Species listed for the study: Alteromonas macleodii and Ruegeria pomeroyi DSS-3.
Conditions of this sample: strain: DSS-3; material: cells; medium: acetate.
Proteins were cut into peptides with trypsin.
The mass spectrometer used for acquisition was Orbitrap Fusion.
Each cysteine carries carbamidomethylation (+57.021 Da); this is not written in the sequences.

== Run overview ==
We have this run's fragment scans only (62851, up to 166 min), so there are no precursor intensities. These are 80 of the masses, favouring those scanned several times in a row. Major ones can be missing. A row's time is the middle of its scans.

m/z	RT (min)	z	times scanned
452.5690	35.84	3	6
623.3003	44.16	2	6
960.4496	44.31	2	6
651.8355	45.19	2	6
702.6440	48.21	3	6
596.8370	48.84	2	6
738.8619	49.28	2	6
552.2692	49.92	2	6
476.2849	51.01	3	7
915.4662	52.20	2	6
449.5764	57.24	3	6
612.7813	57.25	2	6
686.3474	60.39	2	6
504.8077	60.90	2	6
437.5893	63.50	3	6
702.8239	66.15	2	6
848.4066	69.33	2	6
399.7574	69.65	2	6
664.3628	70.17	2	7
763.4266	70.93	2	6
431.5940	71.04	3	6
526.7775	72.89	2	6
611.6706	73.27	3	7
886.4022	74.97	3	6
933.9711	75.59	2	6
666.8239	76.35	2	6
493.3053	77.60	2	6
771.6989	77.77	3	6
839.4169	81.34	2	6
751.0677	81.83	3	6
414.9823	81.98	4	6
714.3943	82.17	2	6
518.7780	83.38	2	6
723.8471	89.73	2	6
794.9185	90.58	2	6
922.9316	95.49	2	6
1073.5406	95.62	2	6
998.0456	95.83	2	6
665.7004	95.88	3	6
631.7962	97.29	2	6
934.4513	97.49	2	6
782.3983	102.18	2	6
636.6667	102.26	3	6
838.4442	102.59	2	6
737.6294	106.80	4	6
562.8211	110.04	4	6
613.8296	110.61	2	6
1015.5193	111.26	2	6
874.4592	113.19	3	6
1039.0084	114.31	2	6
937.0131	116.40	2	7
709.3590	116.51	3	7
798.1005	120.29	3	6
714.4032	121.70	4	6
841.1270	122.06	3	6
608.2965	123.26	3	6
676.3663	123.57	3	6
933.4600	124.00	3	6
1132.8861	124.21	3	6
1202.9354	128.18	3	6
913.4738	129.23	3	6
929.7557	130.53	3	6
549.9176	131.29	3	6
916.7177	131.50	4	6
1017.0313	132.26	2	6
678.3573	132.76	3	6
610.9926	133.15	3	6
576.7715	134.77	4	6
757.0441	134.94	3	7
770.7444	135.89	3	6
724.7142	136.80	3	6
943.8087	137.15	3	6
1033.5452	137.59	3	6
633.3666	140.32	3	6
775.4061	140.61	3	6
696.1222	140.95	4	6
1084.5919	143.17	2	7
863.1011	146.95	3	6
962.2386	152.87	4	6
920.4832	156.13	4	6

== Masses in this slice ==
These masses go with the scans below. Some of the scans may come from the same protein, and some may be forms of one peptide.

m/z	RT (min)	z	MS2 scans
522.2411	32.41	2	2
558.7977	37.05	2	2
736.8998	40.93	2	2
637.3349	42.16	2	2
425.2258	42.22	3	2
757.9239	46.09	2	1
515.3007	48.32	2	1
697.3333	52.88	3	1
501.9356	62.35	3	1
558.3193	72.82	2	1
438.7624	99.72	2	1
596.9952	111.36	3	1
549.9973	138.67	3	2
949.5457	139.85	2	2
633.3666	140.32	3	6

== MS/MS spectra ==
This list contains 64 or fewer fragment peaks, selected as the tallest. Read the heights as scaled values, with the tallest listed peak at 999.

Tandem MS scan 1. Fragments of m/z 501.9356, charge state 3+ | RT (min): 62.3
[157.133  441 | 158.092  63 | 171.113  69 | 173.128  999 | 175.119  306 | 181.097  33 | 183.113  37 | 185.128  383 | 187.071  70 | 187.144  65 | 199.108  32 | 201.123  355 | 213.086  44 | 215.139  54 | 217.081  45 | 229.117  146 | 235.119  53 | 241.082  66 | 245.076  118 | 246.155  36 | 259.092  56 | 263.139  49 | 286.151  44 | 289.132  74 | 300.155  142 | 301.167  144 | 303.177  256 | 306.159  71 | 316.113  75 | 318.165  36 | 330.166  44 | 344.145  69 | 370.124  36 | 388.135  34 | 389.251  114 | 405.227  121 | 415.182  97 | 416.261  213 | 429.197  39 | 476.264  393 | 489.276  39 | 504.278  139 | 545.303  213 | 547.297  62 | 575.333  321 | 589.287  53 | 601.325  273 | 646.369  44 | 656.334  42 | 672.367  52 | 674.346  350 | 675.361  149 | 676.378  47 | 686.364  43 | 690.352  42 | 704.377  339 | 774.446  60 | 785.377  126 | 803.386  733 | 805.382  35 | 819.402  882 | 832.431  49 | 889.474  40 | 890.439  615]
Peak assignments:
158.092 → y1-NH3
175.119 → y1
301.167 → y5 2+
389.251 → y3
504.278 → y4
547.297 → b6
601.325 → y5
646.369 → b7
656.334 → b14-H2O 2+
672.367 → y6
832.431 → b9
Ranking:
1. AAPHGIVADAPDTIR, probability 0.90
Source protein: Hpr serine kinase/phosphatase domain protein (SPO0712, Q5LVI9)
Probable co-eluting peptide: SLEEEIGAR (2+), giving b2 201.123, y2 246.155, y3 303.177, b3 330.166, y4 416.261, y5 545.303, y6 674.346, y7 803.386

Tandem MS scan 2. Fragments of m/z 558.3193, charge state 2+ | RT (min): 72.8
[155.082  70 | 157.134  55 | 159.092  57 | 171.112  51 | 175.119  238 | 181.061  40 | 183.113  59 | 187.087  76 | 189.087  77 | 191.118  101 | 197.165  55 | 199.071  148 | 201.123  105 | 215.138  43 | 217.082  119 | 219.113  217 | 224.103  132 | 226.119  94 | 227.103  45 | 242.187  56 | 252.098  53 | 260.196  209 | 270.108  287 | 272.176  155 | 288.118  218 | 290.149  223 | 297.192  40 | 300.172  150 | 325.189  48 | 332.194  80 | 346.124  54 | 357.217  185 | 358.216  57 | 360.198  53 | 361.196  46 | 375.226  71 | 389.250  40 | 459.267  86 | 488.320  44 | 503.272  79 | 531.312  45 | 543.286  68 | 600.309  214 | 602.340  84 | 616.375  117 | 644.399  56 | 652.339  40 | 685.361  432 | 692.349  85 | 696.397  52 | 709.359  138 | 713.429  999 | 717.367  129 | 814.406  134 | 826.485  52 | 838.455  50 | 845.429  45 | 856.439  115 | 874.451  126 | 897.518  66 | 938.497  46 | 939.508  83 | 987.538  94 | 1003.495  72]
Peak assignments:
242.187 → b2
260.196 → y2
357.217 → b3
375.226 → y3
531.312 → y5
644.399 → y6
856.439 → b8
874.451 → y8
987.538 → y9
Ranking:
1. KLDDLGVDLK, probability 0.90
Source protein: HNH domain-containing protein (SPOA0125, Q5LLA1)
Probable co-eluting peptide: LGTQDVAAWR (2+), giving b2 171.112, y1 175.119, y2 361.196, y4 503.272, y5 602.340, y6 717.367, y7 845.429, y9 1003.495

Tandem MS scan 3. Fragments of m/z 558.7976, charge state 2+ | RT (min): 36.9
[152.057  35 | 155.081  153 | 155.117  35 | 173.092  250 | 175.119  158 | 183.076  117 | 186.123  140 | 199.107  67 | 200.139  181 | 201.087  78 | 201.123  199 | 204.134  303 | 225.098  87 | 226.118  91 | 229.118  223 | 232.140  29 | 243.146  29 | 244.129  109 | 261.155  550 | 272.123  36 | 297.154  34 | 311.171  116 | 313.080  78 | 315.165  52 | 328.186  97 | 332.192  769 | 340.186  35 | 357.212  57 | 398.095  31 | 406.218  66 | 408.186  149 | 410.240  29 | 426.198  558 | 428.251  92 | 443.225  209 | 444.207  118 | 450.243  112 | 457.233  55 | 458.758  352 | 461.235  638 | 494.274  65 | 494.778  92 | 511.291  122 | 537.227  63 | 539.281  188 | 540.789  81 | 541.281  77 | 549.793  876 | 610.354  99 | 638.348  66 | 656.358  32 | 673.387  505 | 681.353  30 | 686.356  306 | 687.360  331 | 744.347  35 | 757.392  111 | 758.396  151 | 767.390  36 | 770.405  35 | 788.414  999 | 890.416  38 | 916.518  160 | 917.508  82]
Peak assignments:
173.092 → a2
183.076 → b2-H2O
186.123 → y2-H2O
200.139 → int. AK
201.087 → b2
204.134 → y2
243.146 → y3-H2O
244.129 → y3-NH3
261.155 → y3
311.171 → b3-H2O
315.165 → y4-NH3
328.186 → int. DLV
332.192 → y4
426.198 → b4-H2O
443.225 → y5-H2O
444.207 → b4
450.243 → y9-NH3 2+
457.233 → b9 2+
458.758 → y9 2+
461.235 → y5
494.274 → y10 2+
539.281 → b5-H2O
549.793 → p-H2O 2+
638.348 → b6-H2O
656.358 → b6
673.387 → y7
767.390 → b7-H2O
770.405 → y8-H2O
788.414 → y8
Ranking:
1. EAKDLVEAGGK, probability 0.99
Source protein: Large ribosomal subunit protein bL12 (rplL, Q5LMQ4)
Probable co-eluting peptide: DLKAPGQAGTR (2+), giving y1 175.119, b2 229.118, b3 357.212, b4 428.251, y7 686.356, y8 757.392

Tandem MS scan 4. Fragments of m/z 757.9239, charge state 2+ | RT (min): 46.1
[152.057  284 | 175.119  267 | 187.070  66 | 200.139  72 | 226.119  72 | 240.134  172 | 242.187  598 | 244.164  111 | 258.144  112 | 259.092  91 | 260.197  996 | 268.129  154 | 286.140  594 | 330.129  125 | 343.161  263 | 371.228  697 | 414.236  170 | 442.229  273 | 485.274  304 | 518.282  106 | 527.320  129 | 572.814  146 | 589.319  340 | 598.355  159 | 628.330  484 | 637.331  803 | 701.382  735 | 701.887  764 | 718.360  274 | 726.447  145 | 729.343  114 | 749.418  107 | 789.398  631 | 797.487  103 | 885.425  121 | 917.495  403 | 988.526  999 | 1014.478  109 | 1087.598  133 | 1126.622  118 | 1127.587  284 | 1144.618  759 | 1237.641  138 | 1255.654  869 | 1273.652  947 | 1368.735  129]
Peak assignments:
187.070 → int. EG
200.139 → int. AK
240.134 → int. KE-H2O
242.187 → b2
258.144 → int. KE
259.092 → int. EE
260.197 → y2
268.129 → int. EGV-H2O
286.140 → int. EGV
330.129 → int. EAE
371.228 → b3
414.236 → int. KEGV
518.282 → y4
527.320 → b5
572.814 → y11 2+
589.319 → y5
598.355 → b6
628.330 → b12 2+
637.331 → y12 2+
701.382 → y13 2+
701.887 → y13 2+ isotope
718.360 → y6
726.447 → b7
749.418 → p-NH3 2+
789.398 → y7
797.487 → b8
917.495 → y8
988.526 → y9
1087.598 → y10
1126.622 → b11
1127.587 → y11-NH3
1144.618 → y11
1237.641 → b12-H2O
1255.654 → b12
1273.652 → y12
1368.735 → b13
Ranking:
1. IKEGVAKAEAEEIK, probability 0.99
Source protein: Large ribosomal subunit protein bL12 (rplL, Q5LMQ4)

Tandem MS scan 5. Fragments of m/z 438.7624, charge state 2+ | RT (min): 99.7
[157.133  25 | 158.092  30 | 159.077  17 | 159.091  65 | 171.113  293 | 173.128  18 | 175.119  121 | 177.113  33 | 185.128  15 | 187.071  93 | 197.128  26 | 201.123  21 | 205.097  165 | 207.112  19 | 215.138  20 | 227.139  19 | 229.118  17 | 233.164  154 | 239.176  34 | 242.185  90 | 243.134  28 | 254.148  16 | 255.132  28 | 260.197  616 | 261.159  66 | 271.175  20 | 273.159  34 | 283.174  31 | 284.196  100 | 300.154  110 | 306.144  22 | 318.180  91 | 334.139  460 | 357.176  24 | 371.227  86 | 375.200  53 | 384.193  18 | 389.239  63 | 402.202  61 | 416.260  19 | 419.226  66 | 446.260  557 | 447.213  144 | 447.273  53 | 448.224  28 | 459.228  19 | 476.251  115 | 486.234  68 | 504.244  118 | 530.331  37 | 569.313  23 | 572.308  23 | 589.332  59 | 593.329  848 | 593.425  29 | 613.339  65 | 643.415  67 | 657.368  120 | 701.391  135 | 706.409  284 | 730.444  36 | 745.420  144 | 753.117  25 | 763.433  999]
Peak assignments:
159.077 → int. GE-CO
171.113 → b2
187.071 → int. GE
205.097 → int. FG
215.138 → int. EL-CO
233.164 → int. LF-CO
242.185 → y2-H2O
243.134 → int. EL
260.197 → y2
261.159 → int. LF
284.196 → b3
300.154 → int. GEL
318.180 → int. GLF
334.139 → int. FGE
371.227 → y3-H2O
375.200 → int. GLFG
389.239 → y3
446.260 → y4
593.329 → y5
706.409 → y6
745.420 → y7-H2O
763.433 → y7
Ranking:
1. LGLFGELK, probability 0.99
Source protein: HNH domain-containing protein (SPOA0125, Q5LLA1)

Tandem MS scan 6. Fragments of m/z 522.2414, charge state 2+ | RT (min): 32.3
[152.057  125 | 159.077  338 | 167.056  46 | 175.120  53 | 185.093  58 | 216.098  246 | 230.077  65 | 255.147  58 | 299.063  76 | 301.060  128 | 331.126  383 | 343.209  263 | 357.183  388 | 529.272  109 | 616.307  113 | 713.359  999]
Peak assignments:
159.077 → b2
175.120 → y1
185.093 → int. PS
216.098 → b3
230.077 → int. GGD
255.147 → y2-NH3
331.126 → b4
343.209 → y3
357.183 → y7 2+
529.272 → y5
616.307 → y6
713.359 → y7
Ranking:
1. TGGDPSADAPR, probability 0.99
Source protein: HNH domain-containing protein (SPOA0125, Q5LLA1)

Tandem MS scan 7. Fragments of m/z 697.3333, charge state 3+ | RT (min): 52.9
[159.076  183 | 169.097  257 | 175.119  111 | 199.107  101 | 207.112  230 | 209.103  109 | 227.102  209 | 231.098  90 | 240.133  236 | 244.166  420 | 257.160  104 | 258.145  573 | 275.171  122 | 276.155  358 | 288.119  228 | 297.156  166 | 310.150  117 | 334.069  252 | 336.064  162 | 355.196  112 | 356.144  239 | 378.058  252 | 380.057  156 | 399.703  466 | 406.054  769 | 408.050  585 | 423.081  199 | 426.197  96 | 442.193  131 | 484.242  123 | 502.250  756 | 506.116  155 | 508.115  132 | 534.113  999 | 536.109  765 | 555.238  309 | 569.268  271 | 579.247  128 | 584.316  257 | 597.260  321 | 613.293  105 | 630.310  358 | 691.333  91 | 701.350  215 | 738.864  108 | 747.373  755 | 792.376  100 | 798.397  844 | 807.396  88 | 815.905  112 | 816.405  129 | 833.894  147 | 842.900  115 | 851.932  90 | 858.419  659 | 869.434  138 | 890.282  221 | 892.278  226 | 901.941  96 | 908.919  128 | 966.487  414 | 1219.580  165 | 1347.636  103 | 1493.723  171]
Peak assignments:
159.076 → b2
257.160 → y2-H2O
258.145 → y2-NH3
275.171 → y2
288.119 → b3
310.150 → int. TAH
442.193 → b5-H2O
569.268 → a6
579.247 → b6-H2O
597.260 → b6
691.333 → p-H2O 3+
738.864 → y13-NH3 2+
747.373 → y13 2+
792.376 → b15 2+
807.396 → y14-NH3 2+
815.905 → y14 2+
816.405 → y14 2+ isotope
833.894 → b16-H2O 2+
842.900 → b16 2+
901.941 → y16 2+
Ranking:
1. TGETAHPGYDRPTSITMQK, probability 0.90
Source protein: Acetyltransferase, GNAT family (SPO3551, Q5LML2)

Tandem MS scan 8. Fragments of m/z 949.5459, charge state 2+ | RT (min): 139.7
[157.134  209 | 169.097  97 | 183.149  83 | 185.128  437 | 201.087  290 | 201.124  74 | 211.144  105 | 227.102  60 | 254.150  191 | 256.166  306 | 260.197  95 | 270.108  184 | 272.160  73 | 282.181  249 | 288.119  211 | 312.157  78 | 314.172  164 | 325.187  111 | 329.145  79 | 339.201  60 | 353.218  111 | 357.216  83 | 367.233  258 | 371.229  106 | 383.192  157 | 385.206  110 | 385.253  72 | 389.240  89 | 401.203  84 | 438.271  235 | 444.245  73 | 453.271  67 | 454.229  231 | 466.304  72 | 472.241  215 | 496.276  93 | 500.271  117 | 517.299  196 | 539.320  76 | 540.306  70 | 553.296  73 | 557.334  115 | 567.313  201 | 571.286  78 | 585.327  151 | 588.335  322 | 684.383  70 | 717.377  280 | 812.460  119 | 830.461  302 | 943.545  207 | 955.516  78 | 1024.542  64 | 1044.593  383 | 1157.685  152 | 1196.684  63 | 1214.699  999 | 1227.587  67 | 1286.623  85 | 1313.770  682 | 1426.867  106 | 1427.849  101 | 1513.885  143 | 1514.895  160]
Peak assignments:
157.134 → a2
185.128 → b2
201.087 → int. AE
201.124 → int. SI
254.150 → int. GLT-H2O
256.166 → b3
260.197 → y2
270.108 → int. AES-H2O
272.160 → int. GLT
288.119 → int. AES
314.172 → int. LAE
329.145 → int. EAQ
357.216 → a4
371.229 → y3-H2O
385.206 → b4
389.240 → y3
401.203 → int. LAES
444.245 → a5
454.229 → b5-H2O
472.241 → b5
500.271 → y4-NH3
517.299 → y4
567.313 → b6-H2O
585.327 → b6
588.335 → y5
717.377 → y6
830.461 → y7
943.545 → y8
1044.593 → y9
1157.685 → y10
1196.684 → y11-H2O
1214.699 → y11
1313.770 → y12
1513.885 → y14
1514.895 → y14 isotope
Ranking:
1. ALAESIVGLTLLEAQELK, probability 0.99
Source protein: Large ribosomal subunit protein bL12 (rplL, Q5LMQ4)

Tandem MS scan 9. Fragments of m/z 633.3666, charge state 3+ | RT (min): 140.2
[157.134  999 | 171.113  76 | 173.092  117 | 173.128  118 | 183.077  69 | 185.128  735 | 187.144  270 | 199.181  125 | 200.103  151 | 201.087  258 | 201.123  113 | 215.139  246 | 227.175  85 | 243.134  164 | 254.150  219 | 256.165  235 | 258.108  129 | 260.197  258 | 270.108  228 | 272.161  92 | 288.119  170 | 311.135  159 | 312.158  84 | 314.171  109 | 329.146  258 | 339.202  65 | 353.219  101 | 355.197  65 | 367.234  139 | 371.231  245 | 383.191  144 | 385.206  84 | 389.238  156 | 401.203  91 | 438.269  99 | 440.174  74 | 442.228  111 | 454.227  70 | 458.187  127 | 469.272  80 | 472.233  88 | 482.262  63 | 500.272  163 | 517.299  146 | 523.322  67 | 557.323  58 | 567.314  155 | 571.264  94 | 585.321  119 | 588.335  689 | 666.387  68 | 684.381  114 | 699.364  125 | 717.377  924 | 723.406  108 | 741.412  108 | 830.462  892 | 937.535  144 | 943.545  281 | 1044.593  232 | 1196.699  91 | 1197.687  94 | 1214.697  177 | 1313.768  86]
The same neutral mass as scan 8, at another charge and at about the same time. Shared peaks include scan 8's y4, y5, y6, y7, y8, y9, y11 and y12.
Peak assignments:
157.134 → a2
171.113 → int. GL
173.092 → int. AE-CO
173.128 → int. SI-CO
183.077 → int. AE-H2O
185.128 → b2
187.144 → int. LT-CO
199.181 → int. LL-CO
200.103 → int. AQ
201.087 → int. AE
201.123 → int. SI
215.139 → int. LT
227.175 → int. LL
243.134 → int. LE
254.150 → int. GLT-H2O
256.165 → b3
258.108 → int. QE
260.197 → y2
270.108 → int. AES-H2O
272.161 → int. GLT
288.119 → int. AES
311.135 → int. EAQ-H2O
314.171 → int. LAE
329.146 → int. EAQ
371.231 → y3-H2O
385.206 → b4
389.238 → y3
401.203 → int. LAES
442.228 → int. LEAQ
454.227 → b5-H2O
458.187 → int. EAQE
500.272 → y4-NH3
517.299 → y4
567.314 → b6-H2O
585.321 → b6
588.335 → y5
666.387 → b7-H2O
699.364 → y6-H2O
717.377 → y6
723.406 → b8-H2O
741.412 → b8
830.462 → y7
937.535 → b10-H2O
943.545 → y8
1044.593 → y9
1196.699 → y11-H2O
1214.697 → y11
1313.768 → y12
Ranking:
1. ALAESIVGLTLLEAQELK, probability 0.99
Source protein: Large ribosomal subunit protein bL12 (rplL, Q5LMQ4)

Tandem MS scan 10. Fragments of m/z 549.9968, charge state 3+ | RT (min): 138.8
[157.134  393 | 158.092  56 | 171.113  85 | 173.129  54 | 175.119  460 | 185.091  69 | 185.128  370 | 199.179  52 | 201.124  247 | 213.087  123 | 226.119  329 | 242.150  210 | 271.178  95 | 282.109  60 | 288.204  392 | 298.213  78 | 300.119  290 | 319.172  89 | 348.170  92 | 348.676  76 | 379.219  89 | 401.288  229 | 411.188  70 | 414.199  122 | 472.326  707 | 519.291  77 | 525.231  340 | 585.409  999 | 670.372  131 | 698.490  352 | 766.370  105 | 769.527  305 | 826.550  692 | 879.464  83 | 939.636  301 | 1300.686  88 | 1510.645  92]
Peak assignments:
157.134 → a2
158.092 → y1-NH3
171.113 → int. IG
175.119 → y1
185.091 → int. SP
185.128 → b2
213.087 → int. PD
226.119 → int. PQ
242.150 → int. QI
271.178 → y2-NH3
282.109 → int. PDS-H2O
288.204 → y2
298.213 → int. AIL
300.119 → int. PDS
401.288 → y3
472.326 → y4
525.231 → int. PDSPQ
585.409 → y5
698.490 → y6
769.527 → y7
826.550 → y8
879.464 → b9
939.636 → y9
Ranking:
1. IAPDSPQIGAILALIR, probability 0.99
Source protein: Acetyltransferase, GNAT family (SPO3551, Q5LML2)

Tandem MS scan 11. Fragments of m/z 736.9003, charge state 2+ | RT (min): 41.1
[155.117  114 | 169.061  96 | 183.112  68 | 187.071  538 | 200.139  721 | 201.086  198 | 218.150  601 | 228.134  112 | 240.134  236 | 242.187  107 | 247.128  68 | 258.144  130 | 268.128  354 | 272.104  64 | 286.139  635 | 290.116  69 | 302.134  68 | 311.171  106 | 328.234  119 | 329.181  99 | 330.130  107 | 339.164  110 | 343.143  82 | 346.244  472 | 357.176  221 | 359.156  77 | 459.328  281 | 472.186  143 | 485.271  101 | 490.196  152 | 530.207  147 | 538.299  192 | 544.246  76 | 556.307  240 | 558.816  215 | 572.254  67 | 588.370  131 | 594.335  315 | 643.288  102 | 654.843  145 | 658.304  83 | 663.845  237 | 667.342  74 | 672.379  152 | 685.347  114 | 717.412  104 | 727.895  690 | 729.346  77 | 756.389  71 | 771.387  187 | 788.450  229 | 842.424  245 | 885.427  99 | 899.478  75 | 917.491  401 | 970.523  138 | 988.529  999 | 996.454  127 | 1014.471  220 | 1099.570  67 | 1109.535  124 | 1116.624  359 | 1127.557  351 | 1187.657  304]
Peak assignments:
169.061 → b2-H2O
187.071 → b2
200.139 → y2-H2O
201.086 → int. AE
218.150 → y2
228.134 → int. GVA
242.187 → int. IK
258.144 → a3
268.128 → b3-H2O
286.139 → b3
328.234 → y3-H2O
329.181 → a4
330.130 → int. EAE
339.164 → b4-H2O
346.244 → y3
357.176 → b4
459.328 → y4
485.271 → b5
538.299 → b6-H2O
556.307 → b6
558.816 → y10 2+
588.370 → y5
594.335 → y11 2+
654.843 → b13-H2O 2+
663.845 → b13 2+
667.342 → b7-H2O
672.379 → y13 2+
685.347 → b7
717.412 → y6
727.895 → p-H2O 2+
756.389 → b8
788.450 → y7
885.427 → b9
899.478 → y8-H2O
917.491 → y8
970.523 → y9-H2O
988.529 → y9
996.454 → b10-H2O
1014.471 → b10
1109.535 → b11-H2O
1116.624 → y10
1127.557 → b11
1187.657 → y11
Ranking:
1. EGVAKAEAEEIKAK, probability 0.99
Source protein: Large ribosomal subunit protein bL12 (rplL, Q5LMQ4)

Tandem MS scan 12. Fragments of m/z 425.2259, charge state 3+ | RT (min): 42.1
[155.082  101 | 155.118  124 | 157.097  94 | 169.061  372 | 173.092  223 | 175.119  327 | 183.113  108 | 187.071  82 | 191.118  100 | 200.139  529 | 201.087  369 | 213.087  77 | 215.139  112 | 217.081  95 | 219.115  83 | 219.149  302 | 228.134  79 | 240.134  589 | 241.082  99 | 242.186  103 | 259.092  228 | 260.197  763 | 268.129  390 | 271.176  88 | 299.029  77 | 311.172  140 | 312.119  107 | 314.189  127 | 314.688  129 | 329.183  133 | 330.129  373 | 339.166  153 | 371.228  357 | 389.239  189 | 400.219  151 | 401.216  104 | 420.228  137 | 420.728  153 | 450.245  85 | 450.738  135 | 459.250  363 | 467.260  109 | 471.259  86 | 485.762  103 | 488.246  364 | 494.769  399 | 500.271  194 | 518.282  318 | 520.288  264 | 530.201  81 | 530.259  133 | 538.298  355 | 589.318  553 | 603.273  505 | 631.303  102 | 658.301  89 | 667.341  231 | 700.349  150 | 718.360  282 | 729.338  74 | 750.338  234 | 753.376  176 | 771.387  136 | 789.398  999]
Against scan 11, the neutral mass is about 199.13 Da lighter. Shared peaks include that scan's b2. Shifted by that mass: that scan's y4 to 260.197 (y2 here), y5 to 389.239 (y3 here), y6 to 518.282 (y4 here), y7 to 589.318 (y5 here), y8 to 718.360 (y6 here).
Peak assignments:
157.097 → int. GV
169.061 → b2-H2O
173.092 → int. AE-CO
187.071 → b2
200.139 → int. AK
201.087 → int. AE
228.134 → int. GVA
241.082 → int. EE-H2O
242.186 → y2-H2O
259.092 → int. EE
260.197 → y2
268.129 → b3-H2O
271.176 → int. AKA
311.172 → int. KAE-H2O
312.119 → int. EAE-H2O
329.183 → int. KAE
330.129 → int. EAE
339.166 → b4-H2O
371.228 → y3-H2O
389.239 → y3
400.219 → int. AKAE
450.245 → y8-H2O 2+
450.738 → y8-NH3 2+
459.250 → y8 2+
467.260 → b5-H2O
485.762 → y9-H2O 2+
494.769 → y9 2+
500.271 → y4-H2O
518.282 → y4
538.298 → b6-H2O
589.318 → y5
667.341 → b7-H2O
700.349 → y6-H2O
718.360 → y6
771.387 → y7-H2O
789.398 → y7
Ranking:
1. EGVAKAEAEEIK, probability 0.99
Source protein: Large ribosomal subunit protein bL12 (rplL, Q5LMQ4)

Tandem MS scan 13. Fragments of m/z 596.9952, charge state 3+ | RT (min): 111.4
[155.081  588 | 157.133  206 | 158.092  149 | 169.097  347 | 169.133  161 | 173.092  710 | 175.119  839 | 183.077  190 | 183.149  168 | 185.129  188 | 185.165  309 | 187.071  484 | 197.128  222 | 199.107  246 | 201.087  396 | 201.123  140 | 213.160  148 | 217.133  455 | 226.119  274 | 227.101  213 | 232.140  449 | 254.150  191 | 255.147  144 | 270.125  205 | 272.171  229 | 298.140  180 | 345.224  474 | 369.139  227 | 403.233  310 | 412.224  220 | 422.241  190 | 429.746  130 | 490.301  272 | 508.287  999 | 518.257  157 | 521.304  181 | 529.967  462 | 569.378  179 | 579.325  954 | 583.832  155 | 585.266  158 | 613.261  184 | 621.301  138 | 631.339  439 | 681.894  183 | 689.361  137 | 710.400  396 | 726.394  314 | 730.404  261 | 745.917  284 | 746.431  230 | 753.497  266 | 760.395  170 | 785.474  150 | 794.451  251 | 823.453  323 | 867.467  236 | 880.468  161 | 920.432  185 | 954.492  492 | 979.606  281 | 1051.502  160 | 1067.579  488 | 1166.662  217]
Peak assignments:
158.092 → y1-NH3
173.092 → a2
175.119 → y1
183.077 → b2-H2O
201.087 → b2
226.119 → int. PAG
254.150 → int. GPV
298.140 → b3
403.233 → y3
422.241 → int. PAGPV
518.257 → y4
521.304 → int. PAGPVV
529.967 → y15 3+
579.325 → b12 2+
583.832 → y10 2+
631.339 → y5
681.894 → y12 2+
710.400 → y13 2+
730.404 → y6
745.917 → y14 2+
794.451 → y15 2+
867.467 → y7
954.492 → y8
1067.579 → y9
1166.662 → y10
Ranking:
1. AEPAGPVVLSHVLDLDR selected as M+1, probability 0.99
Source protein: Hpr serine kinase/phosphatase domain protein (SPO0712, Q5LVI9)

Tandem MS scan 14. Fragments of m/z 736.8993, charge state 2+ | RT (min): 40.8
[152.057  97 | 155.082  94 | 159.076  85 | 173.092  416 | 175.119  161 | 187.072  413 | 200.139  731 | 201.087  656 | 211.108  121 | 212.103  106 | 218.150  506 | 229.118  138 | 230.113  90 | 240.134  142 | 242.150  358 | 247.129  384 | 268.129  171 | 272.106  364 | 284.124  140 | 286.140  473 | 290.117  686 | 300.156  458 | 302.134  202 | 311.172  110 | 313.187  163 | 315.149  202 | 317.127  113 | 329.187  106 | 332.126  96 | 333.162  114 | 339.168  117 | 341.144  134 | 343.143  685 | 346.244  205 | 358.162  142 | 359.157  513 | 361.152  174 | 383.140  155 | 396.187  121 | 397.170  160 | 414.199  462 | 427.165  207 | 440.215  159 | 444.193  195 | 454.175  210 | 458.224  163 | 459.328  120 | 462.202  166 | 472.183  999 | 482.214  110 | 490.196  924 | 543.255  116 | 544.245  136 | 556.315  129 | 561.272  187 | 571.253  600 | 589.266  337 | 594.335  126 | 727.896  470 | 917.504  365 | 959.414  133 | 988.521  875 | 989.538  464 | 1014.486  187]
Same precursor as scan 11 and at about the same time. Recurring here: scan 11's b6, b10, y2, y3, y4, y8, y9 and y11 2+.
Peak assignments:
159.076 → a2
187.072 → b2
200.139 → y2-H2O
218.150 → y2
268.129 → b3-H2O
286.140 → b3
339.168 → b4-H2O
346.244 → y3
459.328 → y4
556.315 → b6
594.335 → y11 2+
727.896 → p-H2O 2+
917.504 → y8
988.521 → y9
1014.486 → b10
Ranking:
1. EGVAKAEAEEIKAK, probability 0.99
Source protein: Large ribosomal subunit protein bL12 (rplL, Q5LMQ4)

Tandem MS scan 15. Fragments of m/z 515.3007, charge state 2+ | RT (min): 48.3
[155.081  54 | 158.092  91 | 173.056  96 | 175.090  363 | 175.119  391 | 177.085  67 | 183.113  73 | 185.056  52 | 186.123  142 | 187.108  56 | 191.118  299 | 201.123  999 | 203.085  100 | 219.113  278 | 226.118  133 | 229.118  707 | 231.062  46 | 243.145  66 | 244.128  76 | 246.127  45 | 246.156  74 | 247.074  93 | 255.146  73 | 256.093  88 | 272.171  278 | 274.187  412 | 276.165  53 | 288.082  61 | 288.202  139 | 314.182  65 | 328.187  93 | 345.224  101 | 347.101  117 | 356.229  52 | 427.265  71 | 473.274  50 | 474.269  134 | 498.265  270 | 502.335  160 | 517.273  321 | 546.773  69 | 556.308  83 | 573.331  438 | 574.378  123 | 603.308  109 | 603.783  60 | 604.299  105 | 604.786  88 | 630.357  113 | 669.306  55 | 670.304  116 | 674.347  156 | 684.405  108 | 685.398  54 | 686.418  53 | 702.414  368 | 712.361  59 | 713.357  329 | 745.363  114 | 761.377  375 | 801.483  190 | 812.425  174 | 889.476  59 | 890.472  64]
Peak assignments:
201.123 → a2
229.118 → b2
243.145 → int. GGK
314.182 → int. AGGK
328.187 → b3
356.229 → int. GGKI
502.335 → y5
684.405 → y7-H2O
702.414 → y7
801.483 → y8
Ranking:
1. DLVEAGGKIK, probability 0.90
Source protein: Large ribosomal subunit protein bL12 (rplL, Q5LMQ4)
Probable co-eluting peptide: AMMDSDKSAEEVAR (3+), giving y1 175.119, b2 203.085, y2 246.156, y3 345.224, y4 474.269, y5 603.308, y6 674.347, y7 761.377, y8 889.476

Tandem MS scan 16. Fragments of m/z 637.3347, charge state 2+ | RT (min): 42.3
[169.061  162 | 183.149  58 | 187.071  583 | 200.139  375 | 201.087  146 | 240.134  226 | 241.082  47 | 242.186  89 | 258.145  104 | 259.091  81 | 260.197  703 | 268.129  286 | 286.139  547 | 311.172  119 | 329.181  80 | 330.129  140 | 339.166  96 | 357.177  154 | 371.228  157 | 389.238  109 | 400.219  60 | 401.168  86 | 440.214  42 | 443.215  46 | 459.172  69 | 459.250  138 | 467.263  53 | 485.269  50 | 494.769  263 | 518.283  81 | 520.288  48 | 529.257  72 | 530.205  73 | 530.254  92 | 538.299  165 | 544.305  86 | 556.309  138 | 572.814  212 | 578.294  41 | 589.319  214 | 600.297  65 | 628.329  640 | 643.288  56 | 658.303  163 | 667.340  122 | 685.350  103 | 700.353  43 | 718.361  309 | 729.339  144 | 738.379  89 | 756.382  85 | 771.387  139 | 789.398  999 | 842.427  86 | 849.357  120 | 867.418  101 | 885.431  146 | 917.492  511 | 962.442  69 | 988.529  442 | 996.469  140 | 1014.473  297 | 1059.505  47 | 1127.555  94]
The same neutral mass as scan 12, in a different charge state and at about the same time. Shared peaks include scan 12's y2, y3, y4, y5, y6, y7, y8 2+ and y9 2+.
Peak assignments:
169.061 → b2-H2O
187.071 → b2
200.139 → int. AK
201.087 → int. AE
241.082 → int. EE-H2O
242.186 → y2-H2O
258.145 → a3
259.091 → int. EE
260.197 → y2
268.129 → b3-H2O
286.139 → b3
329.181 → a4
330.129 → int. EAE
339.166 → b4-H2O
357.177 → b4
371.228 → y3-H2O
389.238 → y3
400.219 → int. AKAE
401.168 → int. AEAE
443.215 → b9 2+
459.172 → int. EAEE
459.250 → y8 2+
467.263 → b5-H2O
485.269 → b5
494.769 → y9 2+
518.283 → y4
538.299 → b6-H2O
544.305 → y10 2+
556.309 → b6
572.814 → y11 2+
589.319 → y5
628.329 → p-H2O 2+
667.340 → b7-H2O
685.350 → b7
700.353 → y6-H2O
718.361 → y6
738.379 → b8-H2O
756.382 → b8
771.387 → y7-H2O
789.398 → y7
867.418 → b9-H2O
885.431 → b9
917.492 → y8
988.529 → y9
996.469 → b10-H2O
1014.473 → b10
1127.555 → b11
Ranking:
1. EGVAKAEAEEIK, probability 0.99
Source protein: Large ribosomal subunit protein bL12 (rplL, Q5LMQ4)

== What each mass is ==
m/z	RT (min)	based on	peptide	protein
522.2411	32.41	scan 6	TGGDPSADAPR	HNH domain-containing protein (Q5LLA1)
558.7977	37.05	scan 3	EAKDLVEAGGK	rplL
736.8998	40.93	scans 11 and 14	EGVAKAEAEEIKAK	rplL
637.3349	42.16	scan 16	EGVAKAEAEEIK	rplL
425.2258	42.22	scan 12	EGVAKAEAEEIK	rplL
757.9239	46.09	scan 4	IKEGVAKAEAEEIK	rplL
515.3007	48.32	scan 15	DLVEAGGKIK	rplL
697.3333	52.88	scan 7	TGETAHPGYDRPTSITMQK	Acetyltransferase, GNAT family (Q5LML2)
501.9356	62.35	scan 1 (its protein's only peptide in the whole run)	AAPHGIVADAPDTIR	Hpr serine kinase/phosphatase domain protein (Q5LVI9) (rests on one peptide)
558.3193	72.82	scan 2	KLDDLGVDLK	HNH domain-containing protein (Q5LLA1)
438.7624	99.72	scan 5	LGLFGELK	HNH domain-containing protein (Q5LLA1)
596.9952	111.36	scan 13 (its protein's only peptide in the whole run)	AEPAGPVVLSHVLDLDR selected as M+1	Hpr serine kinase/phosphatase domain protein (Q5LVI9) (rests on one peptide)
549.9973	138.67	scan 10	IAPDSPQIGAILALIR	Acetyltransferase, GNAT family (Q5LML2)
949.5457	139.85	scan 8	ALAESIVGLTLLEAQELK	rplL
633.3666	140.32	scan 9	ALAESIVGLTLLEAQELK	rplL

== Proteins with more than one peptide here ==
- Scans 1 and 13: 2 peptides of Hpr serine kinase/phosphatase domain protein (SPO0712, Q5LVI9). These scans cover residues 82-96 and 109-125 of its 172 residues.
- Scans 2, 5 and 6: 3 peptides of HNH domain-containing protein (SPOA0125, Q5LLA1). These scans cover residues 259-276 and 287-297 of its 297 residues.
- Scans 3, 4, 8, 9, 11, 12, 14, 15 and 16: 6 peptides of Large ribosomal subunit protein bL12 (rplL, Q5LMQ4). These scans cover residues 6-23 and 88-114 of its 125 residues.
- Scans 7 and 10: 2 peptides of Acetyltransferase, GNAT family (SPO3551, Q5LML2). These scans cover residues 9-24 and 136-154 of its 157 residues.